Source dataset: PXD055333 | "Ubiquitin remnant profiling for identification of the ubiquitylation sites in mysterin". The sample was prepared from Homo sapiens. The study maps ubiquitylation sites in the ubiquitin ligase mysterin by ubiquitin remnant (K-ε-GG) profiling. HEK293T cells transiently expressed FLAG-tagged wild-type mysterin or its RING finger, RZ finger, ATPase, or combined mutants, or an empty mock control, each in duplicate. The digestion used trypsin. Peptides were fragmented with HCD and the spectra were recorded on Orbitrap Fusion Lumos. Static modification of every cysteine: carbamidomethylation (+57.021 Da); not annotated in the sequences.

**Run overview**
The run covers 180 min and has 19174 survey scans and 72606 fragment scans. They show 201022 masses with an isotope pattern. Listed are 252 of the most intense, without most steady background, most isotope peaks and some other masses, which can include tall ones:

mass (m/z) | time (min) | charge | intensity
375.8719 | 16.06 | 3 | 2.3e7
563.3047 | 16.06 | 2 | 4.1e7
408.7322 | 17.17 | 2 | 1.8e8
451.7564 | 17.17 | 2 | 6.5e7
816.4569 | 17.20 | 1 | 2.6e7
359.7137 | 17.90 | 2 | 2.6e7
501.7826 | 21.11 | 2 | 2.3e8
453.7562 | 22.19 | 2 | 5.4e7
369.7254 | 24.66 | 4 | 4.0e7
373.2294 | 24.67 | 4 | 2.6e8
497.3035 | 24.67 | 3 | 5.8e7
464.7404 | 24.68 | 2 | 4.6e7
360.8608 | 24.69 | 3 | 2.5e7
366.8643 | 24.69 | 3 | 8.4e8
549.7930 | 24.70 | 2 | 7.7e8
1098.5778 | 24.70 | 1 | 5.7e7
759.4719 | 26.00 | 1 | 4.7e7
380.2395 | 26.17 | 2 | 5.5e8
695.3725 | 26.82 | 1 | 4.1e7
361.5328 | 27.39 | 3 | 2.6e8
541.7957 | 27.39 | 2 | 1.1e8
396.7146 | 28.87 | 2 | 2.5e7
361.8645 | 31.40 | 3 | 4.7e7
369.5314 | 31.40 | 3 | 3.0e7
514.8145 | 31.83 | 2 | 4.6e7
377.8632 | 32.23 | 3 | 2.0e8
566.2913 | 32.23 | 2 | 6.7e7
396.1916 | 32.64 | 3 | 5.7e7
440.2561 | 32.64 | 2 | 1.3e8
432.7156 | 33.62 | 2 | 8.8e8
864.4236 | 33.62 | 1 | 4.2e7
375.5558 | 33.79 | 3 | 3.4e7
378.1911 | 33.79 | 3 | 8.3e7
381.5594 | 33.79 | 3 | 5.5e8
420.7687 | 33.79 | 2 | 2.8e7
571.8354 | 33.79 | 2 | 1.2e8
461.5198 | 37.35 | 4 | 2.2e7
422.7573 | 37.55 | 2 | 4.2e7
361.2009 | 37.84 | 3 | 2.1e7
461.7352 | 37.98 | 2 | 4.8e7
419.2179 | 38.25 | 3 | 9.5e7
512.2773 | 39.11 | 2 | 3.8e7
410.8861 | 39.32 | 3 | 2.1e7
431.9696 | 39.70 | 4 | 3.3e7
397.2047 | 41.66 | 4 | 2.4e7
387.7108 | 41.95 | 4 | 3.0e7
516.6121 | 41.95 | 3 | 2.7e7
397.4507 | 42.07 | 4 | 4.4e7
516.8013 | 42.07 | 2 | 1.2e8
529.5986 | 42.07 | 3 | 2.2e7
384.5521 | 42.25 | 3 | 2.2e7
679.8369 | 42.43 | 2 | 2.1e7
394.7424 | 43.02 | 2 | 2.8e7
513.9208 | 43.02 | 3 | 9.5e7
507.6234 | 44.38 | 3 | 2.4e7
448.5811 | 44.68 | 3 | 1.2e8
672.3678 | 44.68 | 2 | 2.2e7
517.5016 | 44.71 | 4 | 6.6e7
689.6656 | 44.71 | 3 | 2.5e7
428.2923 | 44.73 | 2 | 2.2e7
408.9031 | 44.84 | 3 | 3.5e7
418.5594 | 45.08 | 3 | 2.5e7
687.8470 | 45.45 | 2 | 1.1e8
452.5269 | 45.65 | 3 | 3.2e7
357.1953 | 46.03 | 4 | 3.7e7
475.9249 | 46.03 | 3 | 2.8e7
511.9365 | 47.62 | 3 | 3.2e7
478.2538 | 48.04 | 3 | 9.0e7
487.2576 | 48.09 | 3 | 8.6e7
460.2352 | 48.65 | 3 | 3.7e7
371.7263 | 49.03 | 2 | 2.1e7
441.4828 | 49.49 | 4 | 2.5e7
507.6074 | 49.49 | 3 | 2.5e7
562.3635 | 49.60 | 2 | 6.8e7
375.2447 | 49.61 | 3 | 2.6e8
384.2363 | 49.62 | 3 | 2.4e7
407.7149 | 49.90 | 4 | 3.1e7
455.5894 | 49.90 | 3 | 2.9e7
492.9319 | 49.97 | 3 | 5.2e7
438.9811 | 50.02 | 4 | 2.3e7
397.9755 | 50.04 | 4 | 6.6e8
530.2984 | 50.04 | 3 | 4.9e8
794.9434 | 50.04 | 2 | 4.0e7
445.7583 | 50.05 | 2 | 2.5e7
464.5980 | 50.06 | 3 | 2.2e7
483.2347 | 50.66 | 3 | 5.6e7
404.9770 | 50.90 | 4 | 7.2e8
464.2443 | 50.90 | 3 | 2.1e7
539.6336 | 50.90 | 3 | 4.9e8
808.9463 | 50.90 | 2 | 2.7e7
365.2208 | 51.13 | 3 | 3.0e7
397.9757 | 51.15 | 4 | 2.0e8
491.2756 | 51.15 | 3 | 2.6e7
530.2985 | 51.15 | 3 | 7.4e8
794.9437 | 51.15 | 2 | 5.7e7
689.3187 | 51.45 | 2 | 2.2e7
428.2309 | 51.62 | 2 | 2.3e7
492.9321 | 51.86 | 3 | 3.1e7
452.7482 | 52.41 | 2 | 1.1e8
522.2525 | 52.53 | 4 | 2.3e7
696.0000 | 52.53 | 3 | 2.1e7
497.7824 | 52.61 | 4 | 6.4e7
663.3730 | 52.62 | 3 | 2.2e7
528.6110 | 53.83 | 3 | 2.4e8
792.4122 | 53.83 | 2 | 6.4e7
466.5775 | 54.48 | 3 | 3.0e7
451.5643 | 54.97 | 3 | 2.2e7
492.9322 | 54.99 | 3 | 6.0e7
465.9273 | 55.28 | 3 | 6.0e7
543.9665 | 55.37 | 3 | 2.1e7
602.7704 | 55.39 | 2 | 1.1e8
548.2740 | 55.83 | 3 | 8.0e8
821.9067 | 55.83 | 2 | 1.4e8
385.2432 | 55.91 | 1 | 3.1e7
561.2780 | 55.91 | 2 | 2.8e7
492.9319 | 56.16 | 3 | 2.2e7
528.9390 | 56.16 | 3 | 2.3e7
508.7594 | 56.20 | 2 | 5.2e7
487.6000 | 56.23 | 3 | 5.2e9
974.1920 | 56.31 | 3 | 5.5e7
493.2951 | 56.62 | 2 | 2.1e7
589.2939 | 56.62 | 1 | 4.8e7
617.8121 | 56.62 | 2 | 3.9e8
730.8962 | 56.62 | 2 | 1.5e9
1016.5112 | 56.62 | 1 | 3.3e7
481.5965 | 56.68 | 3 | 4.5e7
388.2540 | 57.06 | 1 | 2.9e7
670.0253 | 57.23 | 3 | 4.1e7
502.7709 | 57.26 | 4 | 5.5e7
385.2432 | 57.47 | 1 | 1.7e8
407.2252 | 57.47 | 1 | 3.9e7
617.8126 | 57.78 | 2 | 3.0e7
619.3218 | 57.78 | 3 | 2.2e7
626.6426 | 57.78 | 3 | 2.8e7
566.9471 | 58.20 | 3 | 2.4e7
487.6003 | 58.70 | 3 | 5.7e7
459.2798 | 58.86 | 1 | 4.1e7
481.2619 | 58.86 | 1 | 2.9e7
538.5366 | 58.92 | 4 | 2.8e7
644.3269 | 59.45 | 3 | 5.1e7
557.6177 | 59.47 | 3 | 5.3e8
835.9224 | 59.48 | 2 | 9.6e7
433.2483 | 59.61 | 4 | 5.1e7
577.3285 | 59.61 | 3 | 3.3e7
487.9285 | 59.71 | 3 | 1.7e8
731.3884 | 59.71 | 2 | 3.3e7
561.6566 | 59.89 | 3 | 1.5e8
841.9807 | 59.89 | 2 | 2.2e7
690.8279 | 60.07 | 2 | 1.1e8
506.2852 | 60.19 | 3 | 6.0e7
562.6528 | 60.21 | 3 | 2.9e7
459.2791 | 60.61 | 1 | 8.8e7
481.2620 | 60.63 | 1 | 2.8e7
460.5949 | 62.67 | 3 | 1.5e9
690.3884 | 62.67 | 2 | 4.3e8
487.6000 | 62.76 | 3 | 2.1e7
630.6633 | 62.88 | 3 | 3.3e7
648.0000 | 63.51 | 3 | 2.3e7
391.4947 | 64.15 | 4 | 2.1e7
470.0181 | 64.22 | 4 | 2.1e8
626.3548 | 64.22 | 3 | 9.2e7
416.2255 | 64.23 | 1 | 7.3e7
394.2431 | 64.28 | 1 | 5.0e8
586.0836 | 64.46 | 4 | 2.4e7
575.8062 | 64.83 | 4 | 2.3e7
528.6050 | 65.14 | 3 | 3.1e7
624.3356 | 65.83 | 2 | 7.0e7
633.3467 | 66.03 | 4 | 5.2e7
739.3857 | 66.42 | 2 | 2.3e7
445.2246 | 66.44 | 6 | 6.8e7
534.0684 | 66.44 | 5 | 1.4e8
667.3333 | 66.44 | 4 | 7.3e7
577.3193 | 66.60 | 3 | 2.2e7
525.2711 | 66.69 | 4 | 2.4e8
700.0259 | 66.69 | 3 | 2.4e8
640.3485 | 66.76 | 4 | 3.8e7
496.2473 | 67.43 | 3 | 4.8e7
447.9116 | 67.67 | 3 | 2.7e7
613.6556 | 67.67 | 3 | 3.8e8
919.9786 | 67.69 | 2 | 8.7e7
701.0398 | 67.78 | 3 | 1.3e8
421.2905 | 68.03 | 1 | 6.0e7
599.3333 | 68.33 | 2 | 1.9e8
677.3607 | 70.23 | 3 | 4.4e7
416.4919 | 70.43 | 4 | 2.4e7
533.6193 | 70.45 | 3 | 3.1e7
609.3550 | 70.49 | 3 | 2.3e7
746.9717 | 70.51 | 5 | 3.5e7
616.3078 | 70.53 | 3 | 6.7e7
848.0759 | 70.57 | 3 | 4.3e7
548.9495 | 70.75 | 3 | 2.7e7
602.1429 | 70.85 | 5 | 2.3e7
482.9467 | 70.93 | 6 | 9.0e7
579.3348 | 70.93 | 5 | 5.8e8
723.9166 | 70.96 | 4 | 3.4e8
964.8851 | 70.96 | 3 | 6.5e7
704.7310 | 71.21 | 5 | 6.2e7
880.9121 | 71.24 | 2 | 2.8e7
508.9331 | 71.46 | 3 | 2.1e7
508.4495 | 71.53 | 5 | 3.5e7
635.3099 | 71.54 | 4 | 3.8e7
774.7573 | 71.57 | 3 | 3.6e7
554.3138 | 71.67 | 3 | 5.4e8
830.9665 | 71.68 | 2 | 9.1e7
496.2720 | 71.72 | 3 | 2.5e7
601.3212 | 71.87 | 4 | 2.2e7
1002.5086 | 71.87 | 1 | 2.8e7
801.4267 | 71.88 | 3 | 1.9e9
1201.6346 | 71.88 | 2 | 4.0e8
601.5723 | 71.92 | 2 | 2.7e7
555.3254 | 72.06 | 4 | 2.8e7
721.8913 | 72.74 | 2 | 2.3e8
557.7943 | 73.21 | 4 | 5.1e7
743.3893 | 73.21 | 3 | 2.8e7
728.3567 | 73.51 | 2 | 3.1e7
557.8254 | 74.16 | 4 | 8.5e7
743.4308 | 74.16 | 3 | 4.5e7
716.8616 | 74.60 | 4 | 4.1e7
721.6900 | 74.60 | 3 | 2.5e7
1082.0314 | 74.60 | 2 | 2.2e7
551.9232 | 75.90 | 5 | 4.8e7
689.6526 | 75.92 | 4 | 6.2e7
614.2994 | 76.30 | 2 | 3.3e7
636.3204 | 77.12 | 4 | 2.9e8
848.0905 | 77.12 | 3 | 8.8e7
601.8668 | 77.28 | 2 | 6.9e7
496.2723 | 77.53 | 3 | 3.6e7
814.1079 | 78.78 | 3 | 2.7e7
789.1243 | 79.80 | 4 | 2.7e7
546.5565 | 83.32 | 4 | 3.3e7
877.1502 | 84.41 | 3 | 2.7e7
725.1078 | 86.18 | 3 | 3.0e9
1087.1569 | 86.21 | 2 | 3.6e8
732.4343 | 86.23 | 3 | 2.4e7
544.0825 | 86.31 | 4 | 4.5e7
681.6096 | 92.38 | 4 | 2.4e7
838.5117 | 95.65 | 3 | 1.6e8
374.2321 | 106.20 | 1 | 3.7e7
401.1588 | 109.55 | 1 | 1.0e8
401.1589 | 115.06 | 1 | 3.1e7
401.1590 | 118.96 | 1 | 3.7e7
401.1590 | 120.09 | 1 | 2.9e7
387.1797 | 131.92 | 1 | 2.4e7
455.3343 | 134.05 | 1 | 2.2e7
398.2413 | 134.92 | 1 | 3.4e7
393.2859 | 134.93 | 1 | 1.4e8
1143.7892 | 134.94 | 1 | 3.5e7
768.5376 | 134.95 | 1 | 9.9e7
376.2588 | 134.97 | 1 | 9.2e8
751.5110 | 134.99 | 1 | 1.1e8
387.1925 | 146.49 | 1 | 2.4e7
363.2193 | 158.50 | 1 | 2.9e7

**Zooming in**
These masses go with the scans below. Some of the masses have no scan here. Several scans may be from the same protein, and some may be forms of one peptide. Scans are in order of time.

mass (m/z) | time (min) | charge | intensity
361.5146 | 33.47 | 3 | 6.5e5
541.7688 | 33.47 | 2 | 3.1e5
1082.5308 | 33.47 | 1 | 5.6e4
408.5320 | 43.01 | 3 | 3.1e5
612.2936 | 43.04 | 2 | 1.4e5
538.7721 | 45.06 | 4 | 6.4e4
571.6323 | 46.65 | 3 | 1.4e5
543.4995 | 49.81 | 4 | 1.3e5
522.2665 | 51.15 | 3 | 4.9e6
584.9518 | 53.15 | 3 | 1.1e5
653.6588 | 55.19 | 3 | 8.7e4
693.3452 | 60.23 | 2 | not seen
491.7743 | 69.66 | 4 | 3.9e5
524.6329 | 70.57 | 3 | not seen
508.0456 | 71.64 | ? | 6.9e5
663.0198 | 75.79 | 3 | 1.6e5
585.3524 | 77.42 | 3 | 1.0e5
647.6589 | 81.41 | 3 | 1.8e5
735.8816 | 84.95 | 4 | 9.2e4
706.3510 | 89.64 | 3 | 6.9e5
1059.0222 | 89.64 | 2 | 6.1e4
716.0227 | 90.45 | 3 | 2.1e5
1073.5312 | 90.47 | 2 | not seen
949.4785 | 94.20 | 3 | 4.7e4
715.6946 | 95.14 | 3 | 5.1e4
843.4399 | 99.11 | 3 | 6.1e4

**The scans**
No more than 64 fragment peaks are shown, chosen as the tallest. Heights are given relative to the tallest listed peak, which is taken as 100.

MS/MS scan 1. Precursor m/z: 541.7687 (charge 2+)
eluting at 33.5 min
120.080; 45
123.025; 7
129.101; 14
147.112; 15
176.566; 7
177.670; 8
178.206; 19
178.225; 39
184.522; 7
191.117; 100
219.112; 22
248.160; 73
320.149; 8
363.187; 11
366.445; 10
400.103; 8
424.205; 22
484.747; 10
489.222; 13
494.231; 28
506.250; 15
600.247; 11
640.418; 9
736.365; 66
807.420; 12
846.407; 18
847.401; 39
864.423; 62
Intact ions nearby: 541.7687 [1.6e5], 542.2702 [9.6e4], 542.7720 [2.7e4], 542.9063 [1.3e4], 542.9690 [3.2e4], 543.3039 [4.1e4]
Assignments:
147.112,y1 +K
248.160,y2 +T
363.187,y3 +D
494.231,y4 +M
736.365,y5 +K(gg)
864.423,y6 +Q
506.250,y7++ +F
219.112,b2 +AF
129.101,y1-H2O
846.407,y6-H2O
847.401,y6-NH3
424.205,y6-NH3++
191.117,a2
120.080,immonium F
Sequence: AFQK(gg)MDTK
Reliability: 99%
Protein: Splicing factor 3B subunit 6 (SF3B6, Q9Y3B4)

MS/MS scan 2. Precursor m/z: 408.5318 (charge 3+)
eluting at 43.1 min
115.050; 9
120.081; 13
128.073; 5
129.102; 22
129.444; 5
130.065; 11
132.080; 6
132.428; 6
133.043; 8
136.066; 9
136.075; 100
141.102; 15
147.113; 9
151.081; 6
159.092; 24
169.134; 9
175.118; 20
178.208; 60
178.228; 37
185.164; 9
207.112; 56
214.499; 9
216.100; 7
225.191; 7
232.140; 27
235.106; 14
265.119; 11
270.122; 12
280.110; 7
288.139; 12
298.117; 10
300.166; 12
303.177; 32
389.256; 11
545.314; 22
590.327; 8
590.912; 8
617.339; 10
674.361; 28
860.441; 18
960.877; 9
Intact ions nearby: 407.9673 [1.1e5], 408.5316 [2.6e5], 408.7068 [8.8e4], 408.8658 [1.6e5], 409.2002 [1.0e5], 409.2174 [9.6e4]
Assignments:
175.118,y1 +R
232.140,y2 +G
303.177,y3 +A
545.314,y4 +K(gg)
674.361,y5 +E
860.441,y6 +W
235.106,b2 +AY
207.112,a2
136.075,immonium Y
159.092,immonium W
Sequence: AYEWEK(gg)AGR
Reliability: 99%
Protein: Serine/threonine-protein kinase ATR (ATR, Q13535)

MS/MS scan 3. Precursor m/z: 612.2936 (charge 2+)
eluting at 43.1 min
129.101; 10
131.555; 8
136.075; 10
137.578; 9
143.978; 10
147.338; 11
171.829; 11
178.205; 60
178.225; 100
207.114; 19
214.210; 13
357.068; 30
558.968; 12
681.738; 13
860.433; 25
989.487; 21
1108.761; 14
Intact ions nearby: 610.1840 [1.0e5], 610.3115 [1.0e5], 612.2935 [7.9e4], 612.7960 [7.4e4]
Assignments:
860.433,y6
989.487,y7 +E
207.114,a2
136.075,immonium Y
Sequence: AYEWEK(gg)AGR
Reliability: 90%
Protein: Serine/threonine-protein kinase ATR (ATR, Q13535)

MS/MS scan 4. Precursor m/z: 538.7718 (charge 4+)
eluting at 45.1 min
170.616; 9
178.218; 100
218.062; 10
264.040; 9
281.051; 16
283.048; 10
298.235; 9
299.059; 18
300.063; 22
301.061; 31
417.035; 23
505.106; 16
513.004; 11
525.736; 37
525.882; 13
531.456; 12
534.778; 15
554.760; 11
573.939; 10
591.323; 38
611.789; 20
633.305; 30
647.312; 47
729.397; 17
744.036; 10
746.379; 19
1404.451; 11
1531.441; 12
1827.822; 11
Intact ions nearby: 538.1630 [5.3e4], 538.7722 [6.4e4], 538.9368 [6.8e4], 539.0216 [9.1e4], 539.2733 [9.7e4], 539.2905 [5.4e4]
Assignments:
633.305,y6
746.379,y7 +L
554.760,b9++
611.789,b10++ +N
647.312,b11++ +A
Sequence: K(gg)AGHHQTAYNALLNAGESR
Reliability: 90%
Protein: Serine/threonine-protein kinase ATR (ATR, Q13535)

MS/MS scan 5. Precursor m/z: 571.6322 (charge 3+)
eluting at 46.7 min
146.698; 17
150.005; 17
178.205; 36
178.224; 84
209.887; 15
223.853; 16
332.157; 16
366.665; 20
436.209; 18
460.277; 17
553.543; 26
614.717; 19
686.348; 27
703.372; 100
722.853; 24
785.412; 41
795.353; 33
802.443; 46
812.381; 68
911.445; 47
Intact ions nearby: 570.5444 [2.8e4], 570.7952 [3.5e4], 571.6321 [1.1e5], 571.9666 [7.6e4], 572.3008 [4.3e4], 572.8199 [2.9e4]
Assignments:
703.372,y5
802.443,y6 +V
812.381,b8
911.445,b9 +V
686.348,y5-NH3
785.412,y6-NH3
795.353,b8-NH3
Sequence: APLNETGEVVNEK(gg)AK
Reliability: 45%
Other candidates: APLNETGEVVNEKAK(gg), 10%
Protein: Serine/threonine-protein kinase ATR (ATR, Q13535), if the peptide is right

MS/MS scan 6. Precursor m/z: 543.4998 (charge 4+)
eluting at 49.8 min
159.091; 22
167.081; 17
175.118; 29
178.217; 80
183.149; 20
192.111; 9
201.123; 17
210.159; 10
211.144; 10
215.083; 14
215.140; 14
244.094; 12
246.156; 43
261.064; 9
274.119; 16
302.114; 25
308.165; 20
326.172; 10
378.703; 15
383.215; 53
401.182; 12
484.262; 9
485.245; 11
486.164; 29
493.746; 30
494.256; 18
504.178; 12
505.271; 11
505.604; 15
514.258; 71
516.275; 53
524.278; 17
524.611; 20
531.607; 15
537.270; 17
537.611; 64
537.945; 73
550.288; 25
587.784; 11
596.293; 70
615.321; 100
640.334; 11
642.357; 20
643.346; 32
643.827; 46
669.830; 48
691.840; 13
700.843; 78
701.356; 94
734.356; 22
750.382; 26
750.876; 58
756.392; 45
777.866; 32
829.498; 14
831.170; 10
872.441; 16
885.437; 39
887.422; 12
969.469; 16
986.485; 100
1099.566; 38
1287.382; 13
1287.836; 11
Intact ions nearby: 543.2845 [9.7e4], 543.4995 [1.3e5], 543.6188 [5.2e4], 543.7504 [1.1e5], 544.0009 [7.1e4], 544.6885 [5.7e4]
Assignments:
829.498,y7
516.275,y9++ +SD
596.293,y10++ +C
669.830,y11++ +F
734.356,y12++ +E
777.866,y13++ +S
504.178,b4
201.123,y2-NH3
587.784,y10-NH3++
486.164,b4-H2O
Sequence: EMQDLSEFCSDKPK(gg)SGAK
Reliability: 35%
Other candidates: EMQDLSEFCSDK(gg)PKSGAK, 30%; EMQDLSEFCSDKPKSGAK(gg), 20%
Protein: PAT complex subunit CCDC47 (CCDC47, Q96A33)

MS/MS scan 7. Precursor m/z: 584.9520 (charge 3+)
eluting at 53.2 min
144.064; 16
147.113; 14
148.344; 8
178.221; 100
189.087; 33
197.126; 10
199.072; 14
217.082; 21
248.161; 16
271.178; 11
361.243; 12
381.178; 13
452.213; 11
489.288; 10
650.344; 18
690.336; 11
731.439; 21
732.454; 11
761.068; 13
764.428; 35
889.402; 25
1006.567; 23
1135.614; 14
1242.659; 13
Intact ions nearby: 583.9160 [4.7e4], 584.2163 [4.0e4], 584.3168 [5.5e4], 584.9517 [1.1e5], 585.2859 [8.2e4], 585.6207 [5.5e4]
Assignments:
147.113,y1 +K
248.161,y2 +T
361.243,y3 +L
731.439,y5 +K(gg)Q
1006.567,y7 +FQ
1135.614,y8 +E
217.082,b2 +DT
199.072,b2-H2O
189.087,a2
Sequence: DTDSAQEFQK(gg)QLTK
Reliability: 99%
Protein: Pyridine nucleotide-disulfide oxidoreductase domain-containing protein 1 (PYROXD1, Q8WU10)

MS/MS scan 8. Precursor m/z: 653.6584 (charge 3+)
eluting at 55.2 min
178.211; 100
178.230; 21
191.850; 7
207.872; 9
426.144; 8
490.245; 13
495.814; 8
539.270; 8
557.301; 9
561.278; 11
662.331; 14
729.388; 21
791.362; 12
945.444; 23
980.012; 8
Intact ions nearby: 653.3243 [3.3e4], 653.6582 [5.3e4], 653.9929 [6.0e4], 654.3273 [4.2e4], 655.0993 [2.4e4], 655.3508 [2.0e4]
Assignments:
490.245,y4
561.278,y5 +A
662.331,y6 +T
791.362,y7 +E
945.444,y9 +PG
557.301,int K(gg)SIN
Sequence: ASEGLK(gg)SINPGETAPSMR
Reliability: 90%
Protein: Gamma-secretase subunit APH-1B (APH1B, Q8WW43)

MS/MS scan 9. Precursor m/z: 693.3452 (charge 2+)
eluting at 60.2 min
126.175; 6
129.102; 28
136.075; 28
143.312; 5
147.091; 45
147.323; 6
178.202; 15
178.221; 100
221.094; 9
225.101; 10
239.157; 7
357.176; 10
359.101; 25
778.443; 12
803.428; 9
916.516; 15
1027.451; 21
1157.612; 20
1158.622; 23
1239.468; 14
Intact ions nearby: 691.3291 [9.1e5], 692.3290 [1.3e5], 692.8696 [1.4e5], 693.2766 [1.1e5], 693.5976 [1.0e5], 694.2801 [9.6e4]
Assignments: none
Sequence: no reliable match

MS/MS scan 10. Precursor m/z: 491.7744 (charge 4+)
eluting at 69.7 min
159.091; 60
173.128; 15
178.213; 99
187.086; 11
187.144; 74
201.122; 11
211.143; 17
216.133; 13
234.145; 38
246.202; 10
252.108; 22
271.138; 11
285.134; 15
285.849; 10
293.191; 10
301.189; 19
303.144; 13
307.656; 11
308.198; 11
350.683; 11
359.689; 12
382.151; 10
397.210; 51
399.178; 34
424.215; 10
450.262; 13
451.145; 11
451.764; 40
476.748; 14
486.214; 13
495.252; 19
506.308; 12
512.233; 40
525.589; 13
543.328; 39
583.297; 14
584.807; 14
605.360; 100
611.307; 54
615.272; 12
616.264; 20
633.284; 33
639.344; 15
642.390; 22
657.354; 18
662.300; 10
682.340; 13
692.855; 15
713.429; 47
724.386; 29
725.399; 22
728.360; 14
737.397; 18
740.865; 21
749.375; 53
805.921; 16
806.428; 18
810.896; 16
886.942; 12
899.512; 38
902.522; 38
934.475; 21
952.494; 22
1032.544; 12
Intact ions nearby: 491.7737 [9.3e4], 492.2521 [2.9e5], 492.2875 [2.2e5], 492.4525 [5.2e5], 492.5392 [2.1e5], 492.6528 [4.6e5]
Assignments:
301.189,y3 +GPK
543.328,y4 +K(gg)
642.390,y5 +V
713.429,y6 +A
899.512,y7 +W
450.262,y7++
737.397,b6
952.494,b8 +QS
476.748,b8++
934.475,b8-H2O
159.091,immonium W
Sequence: LFHPLEQSIWAVK(gg)GPK
Reliability: 85%
Protein: Oxysterol-binding protein-related protein 8 (OSBPL8, Q9BZF1)
Likely co-fragmented peptide: FNHFSLTLNTNHGHILVDYSK (5+), giving y2 234.145, y3 397.210, b3 399.178, y4 512.233, y5 611.307, b5 633.284, y6 724.386

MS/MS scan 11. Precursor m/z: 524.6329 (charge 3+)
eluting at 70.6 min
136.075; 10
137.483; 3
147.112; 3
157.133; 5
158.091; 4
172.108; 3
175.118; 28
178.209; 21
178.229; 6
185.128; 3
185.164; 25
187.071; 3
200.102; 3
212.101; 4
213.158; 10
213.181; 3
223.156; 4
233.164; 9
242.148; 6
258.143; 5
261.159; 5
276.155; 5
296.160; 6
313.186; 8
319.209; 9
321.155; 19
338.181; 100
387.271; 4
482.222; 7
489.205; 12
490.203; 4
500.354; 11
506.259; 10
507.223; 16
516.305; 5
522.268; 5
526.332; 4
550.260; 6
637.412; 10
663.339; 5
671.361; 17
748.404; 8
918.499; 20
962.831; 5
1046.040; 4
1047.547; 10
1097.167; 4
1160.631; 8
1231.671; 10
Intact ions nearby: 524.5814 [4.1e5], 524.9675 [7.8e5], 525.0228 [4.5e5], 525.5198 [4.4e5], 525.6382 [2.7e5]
Assignments:
147.112,y1 +K
276.155,y2 +E
506.259,y4 +MV
748.404,y5 +K(gg)
918.499,y7 +GL
1047.547,y8 +E
1160.631,y9 +L
1231.671,y10 +A
213.158,b2 +VL
258.143,y2-H2O
671.361,y11-H2O++
185.164,a2
313.186,int LQA
Sequence: VLQALEGLK(gg)MVEK
Reliability: 99%
Protein: Small ribosomal subunit protein eS19 (RPS19, P39019)

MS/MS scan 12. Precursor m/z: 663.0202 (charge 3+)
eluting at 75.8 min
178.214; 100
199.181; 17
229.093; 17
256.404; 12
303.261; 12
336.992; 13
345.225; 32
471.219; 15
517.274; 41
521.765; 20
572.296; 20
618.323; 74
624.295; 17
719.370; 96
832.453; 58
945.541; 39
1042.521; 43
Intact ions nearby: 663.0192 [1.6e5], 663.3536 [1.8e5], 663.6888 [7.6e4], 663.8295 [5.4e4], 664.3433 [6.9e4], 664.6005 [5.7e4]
Assignments:
345.225,y3 +IGR
517.274,y5 +GD
618.323,y6 +T
719.370,y7 +T
832.453,y8 +L
945.541,y9 +I
229.093,b2 +NN
471.219,b4 +EL
1042.521,b8
521.765,b8++
Sequence: NNELK(gg)DTLILTTGDIGR
Reliability: 99%
Protein: Serine/threonine-protein kinase ATR (ATR, Q13535)

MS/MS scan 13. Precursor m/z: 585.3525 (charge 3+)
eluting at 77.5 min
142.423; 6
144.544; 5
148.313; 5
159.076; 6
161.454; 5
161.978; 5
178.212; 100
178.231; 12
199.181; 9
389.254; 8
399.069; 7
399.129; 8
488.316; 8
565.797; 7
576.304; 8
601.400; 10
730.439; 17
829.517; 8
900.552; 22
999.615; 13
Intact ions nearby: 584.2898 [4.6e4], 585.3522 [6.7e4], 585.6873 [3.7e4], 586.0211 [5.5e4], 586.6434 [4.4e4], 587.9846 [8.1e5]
Assignments:
389.254,y2 +K(gg)K
488.316,y3 +V
601.400,y4 +L
730.439,y5 +E
829.517,y6 +V
900.552,y7 +A
999.615,y8 +V
199.181,a2
Sequence: ILTDVNVVAVELVK(gg)K
Reliability: 95%
Protein: Serine/threonine-protein kinase ATR (ATR, Q13535)

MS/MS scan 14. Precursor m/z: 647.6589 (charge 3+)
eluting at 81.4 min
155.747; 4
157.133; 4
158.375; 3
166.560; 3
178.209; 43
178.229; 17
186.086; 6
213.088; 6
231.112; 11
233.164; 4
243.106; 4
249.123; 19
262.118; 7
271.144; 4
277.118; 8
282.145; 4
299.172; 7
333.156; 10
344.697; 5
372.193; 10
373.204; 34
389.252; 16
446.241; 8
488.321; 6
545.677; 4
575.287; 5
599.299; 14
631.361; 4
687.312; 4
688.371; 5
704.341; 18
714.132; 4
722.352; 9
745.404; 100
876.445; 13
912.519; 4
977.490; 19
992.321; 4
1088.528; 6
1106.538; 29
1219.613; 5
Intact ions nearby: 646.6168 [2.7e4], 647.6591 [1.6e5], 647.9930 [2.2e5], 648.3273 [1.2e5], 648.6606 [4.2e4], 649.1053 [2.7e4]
Assignments:
389.252,y2 +K(gg)K
488.321,y3 +V
745.404,y5 +PC
373.204,y5++
876.445,y6 +M
977.490,y7 +T
1106.538,y8 +E
1219.613,y9 +I
277.118,b2 +EF
722.352,b6
1088.528,y8-H2O
372.193,b3-H2O
704.341,b6-H2O
249.123,a2
186.086,int NA
262.118,int FN
299.172,int NAI
333.156,int FNA
446.241,int LFNA
599.299,int PCVK(gg)
Sequence: EFLFNAIETMPCVK(gg)K
Reliability: 90%
Other candidates: EFLFNAIETMPCVKK(gg), 10%
Protein: Ribonucleoside-diphosphate reductase subunit M2 (RRM2, P31350)

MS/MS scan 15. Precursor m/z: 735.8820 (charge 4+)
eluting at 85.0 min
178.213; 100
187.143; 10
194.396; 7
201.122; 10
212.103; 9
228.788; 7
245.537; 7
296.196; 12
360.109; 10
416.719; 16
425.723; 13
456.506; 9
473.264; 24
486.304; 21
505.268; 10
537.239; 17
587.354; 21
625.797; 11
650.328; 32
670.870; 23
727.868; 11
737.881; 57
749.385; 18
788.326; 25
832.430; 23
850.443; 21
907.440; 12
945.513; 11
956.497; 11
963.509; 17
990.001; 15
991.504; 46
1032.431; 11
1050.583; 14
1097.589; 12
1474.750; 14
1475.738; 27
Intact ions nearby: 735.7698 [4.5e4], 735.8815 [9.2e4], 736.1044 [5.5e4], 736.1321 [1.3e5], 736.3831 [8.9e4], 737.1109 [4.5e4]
Assignments:
587.354,y5
991.504,y8 +PFC
1474.750,y12
737.881,y12++
537.239,b5
650.328,b6 +I
749.385,b7 +V
850.443,b8 +T
425.723,b8++
963.509,b9 +I
1097.589,b19++
473.264,y4-NH3
832.430,b8-H2O
416.719,b8-H2O++
945.513,b9-H2O
201.122,int VT
Sequence: HIGNDIVTIVFQEPGSK(gg)PFCPTTIR
Reliability: 90%
Protein: Signal-induced proliferation-associated protein 1 (SIPA1, Q96FS4)

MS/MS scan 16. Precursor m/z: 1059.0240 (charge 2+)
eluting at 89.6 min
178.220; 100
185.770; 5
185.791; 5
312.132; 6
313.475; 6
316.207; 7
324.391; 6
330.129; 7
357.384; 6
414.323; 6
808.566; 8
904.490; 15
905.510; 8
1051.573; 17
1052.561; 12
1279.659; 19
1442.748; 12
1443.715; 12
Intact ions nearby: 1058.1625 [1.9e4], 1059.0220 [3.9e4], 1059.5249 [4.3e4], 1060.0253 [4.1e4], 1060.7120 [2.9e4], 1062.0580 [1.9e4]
Assignments:
904.490,y7
1051.573,y8 +F
1279.659,y10 +DI
1442.748,y11 +Y
330.129,int AEE
Sequence: ITAEEMYDIFGK(gg)YGPIR
Reliability: 90%
Protein: Splicing factor 3B subunit 6 (SF3B6, Q9Y3B4)

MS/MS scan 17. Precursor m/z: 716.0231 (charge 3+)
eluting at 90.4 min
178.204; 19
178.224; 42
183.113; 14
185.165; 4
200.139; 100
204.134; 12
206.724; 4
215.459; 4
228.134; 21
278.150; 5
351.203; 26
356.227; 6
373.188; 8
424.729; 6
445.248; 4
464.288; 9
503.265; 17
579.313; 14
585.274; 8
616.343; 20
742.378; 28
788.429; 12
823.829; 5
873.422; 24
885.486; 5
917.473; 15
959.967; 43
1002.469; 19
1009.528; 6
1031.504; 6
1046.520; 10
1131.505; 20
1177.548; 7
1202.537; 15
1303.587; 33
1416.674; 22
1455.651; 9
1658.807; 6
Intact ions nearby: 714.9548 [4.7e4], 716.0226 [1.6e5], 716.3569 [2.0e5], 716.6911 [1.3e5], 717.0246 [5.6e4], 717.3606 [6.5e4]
Assignments:
204.134,y2 +GK
351.203,y3 +F
464.288,y4 +I
579.313,y5 +D
742.378,y6 +Y
873.422,y7 +M
1002.469,y8 +E
1131.505,y9 +E
1202.537,y10 +A
1303.587,y11 +T
1416.674,y12 +I
1658.807,y13 +K(gg)
959.967,y15++ +PY
228.134,b2 +NL
200.139,a2
356.227,int K(gg)I
503.265,int PYK(gg)
616.343,int LPYK(gg)
788.429,int PYK(gg)ITA
Sequence: NLPYK(gg)ITAEEMYDIFGK
Reliability: 99%
Protein: Splicing factor 3B subunit 6 (SF3B6, Q9Y3B4)

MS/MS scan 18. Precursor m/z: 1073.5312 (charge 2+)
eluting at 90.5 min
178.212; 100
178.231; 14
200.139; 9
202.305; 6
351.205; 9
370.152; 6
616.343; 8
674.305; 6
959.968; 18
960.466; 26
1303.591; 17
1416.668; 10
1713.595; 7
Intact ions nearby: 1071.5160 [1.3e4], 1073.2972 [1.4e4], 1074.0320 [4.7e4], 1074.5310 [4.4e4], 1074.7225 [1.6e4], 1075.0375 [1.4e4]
Same neutral mass as scan 17, at another charge and at about the same time. The peaks in common include scan 17's y3, y11, y12 and y15++.
Assignments:
351.205,y3 +FGK
1303.591,y11
1416.668,y12 +I
959.968,y15++ +PYK(gg)
200.139,a2
616.343,int LPYK(gg)
960.466,y15++ 13C
Sequence: NLPYK(gg)ITAEEMYDIFGK
Reliability: 90%
Protein: Splicing factor 3B subunit 6 (SF3B6, Q9Y3B4)

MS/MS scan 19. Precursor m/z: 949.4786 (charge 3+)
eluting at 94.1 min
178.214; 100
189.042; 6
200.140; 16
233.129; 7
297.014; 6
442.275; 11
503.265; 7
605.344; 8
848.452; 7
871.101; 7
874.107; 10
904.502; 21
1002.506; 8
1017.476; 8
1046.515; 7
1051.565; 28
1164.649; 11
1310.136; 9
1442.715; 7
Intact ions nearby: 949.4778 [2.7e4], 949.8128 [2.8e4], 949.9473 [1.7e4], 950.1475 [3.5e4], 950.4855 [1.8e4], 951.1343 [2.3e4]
Assignments:
442.275,y4
605.344,y5 +Y
904.502,y7 +GK(gg)
1051.565,y8 +F
1164.649,y9 +I
1442.715,y11 +YD
1310.136,y20++
200.140,a2
Sequence: NLPYK(gg)ITAEEMYDIFGK(gg)YGPIR
Reliability: 30%
Protein: Splicing factor 3B subunit 6 (SF3B6, Q9Y3B4), if the peptide is right

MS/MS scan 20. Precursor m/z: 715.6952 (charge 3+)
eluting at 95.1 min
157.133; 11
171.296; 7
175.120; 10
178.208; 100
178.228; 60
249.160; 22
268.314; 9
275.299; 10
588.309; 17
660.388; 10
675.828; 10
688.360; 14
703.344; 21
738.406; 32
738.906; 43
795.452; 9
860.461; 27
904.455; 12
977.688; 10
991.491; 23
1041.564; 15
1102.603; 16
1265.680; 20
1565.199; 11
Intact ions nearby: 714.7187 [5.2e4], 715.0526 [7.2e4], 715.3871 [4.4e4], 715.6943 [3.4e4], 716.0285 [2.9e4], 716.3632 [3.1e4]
Assignments:
175.120,y1 +R
660.388,y5
860.461,y7 +EA
1102.603,y8 +K(gg)
1265.680,y9 +Y
738.406,y11++ +PL
249.160,a2
738.906,y11++ 13C
Sequence: IYDYDPLYK(gg)EALQMLR
Reliability: 90%
Protein: DNA dC->dU-editing enzyme APOBEC-3A (APOBEC3A, P31941) (or a close relative)

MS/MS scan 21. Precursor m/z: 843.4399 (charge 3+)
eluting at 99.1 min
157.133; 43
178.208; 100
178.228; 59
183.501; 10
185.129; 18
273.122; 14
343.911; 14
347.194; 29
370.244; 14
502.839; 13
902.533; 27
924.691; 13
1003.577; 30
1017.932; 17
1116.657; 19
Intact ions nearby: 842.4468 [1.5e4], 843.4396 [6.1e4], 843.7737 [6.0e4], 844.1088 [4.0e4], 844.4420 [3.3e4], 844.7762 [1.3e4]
Assignments:
347.194,y3 +AEK
902.533,y7
1003.577,y8 +T
1116.657,y9 +L
185.129,b2 +AI
157.133,a2
273.122,int GNT
Sequence: AIGNTFFDAGAAEFLTSK(gg)LIAEK
Reliability: 60%
Protein: Pyridine nucleotide-disulfide oxidoreductase domain-containing protein 1 (PYROXD1, Q8WU10), if the peptide is right

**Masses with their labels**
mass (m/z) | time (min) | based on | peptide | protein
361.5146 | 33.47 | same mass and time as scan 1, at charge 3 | AFQK(gg)MDTK | SF3B6
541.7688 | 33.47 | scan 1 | AFQK(gg)MDTK | SF3B6
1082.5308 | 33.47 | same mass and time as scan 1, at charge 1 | AFQK(gg)MDTK | SF3B6
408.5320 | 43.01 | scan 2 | AYEWEK(gg)AGR | ATR
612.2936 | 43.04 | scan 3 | AYEWEK(gg)AGR | ATR
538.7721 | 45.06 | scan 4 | K(gg)AGHHQTAYNALLNAGESR | ATR
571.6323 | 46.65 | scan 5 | APLNETGEVVNEK(gg)AK (only a guess) | ATR, if the peptide is right
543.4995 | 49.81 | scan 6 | EMQDLSEFCSDKPK(gg)SGAK (site uncertain) | CCDC47
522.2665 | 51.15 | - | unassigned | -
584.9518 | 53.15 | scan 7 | DTDSAQEFQK(gg)QLTK | PYROXD1
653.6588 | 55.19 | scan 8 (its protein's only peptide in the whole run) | ASEGLK(gg)SINPGETAPSMR | APH1B (rests on one peptide)
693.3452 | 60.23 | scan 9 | unassigned | -
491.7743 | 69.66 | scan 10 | LFHPLEQSIWAVK(gg)GPK | OSBPL8
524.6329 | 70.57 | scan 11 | VLQALEGLK(gg)MVEK | RPS19
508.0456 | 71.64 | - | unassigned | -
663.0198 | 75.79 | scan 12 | NNELK(gg)DTLILTTGDIGR | ATR
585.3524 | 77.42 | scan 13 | ILTDVNVVAVELVK(gg)K | ATR
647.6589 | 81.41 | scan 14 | EFLFNAIETMPCVK(gg)K (site uncertain) | RRM2
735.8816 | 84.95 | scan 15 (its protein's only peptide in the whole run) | HIGNDIVTIVFQEPGSK(gg)PFCPTTIR | SIPA1 (rests on one peptide)
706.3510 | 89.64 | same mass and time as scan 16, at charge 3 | ITAEEMYDIFGK(gg)YGPIR | SF3B6
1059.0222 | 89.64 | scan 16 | ITAEEMYDIFGK(gg)YGPIR | SF3B6
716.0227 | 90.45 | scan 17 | NLPYK(gg)ITAEEMYDIFGK | SF3B6
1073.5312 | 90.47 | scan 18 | NLPYK(gg)ITAEEMYDIFGK | SF3B6
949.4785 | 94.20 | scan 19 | NLPYK(gg)ITAEEMYDIFGK(gg)YGPIR (only a guess) | SF3B6, if the peptide is right
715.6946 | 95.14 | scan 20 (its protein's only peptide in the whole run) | IYDYDPLYK(gg)EALQMLR | APOBEC3A (or a close relative) (rests on one peptide)
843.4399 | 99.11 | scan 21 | AIGNTFFDAGAAEFLTSK(gg)LIAEK (uncertain) | PYROXD1, if the peptide is right

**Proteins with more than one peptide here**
- Scans 1, 16, 17 and 18: 3 peptides of Splicing factor 3B subunit 6 (SF3B6, Q9Y3B4). These scans cover residues 25-46 and 97-104 of its 125 residues. Scan 19 may belong here too.
- Scans 2, 3, 4, 12 and 13: 4 peptides of Serine/threonine-protein kinase ATR (ATR, Q13535). These scans cover residues 44-58, 862-878, 1933-1951 and 2101-2109 of its 2644 residues. Scan 5 may belong here too.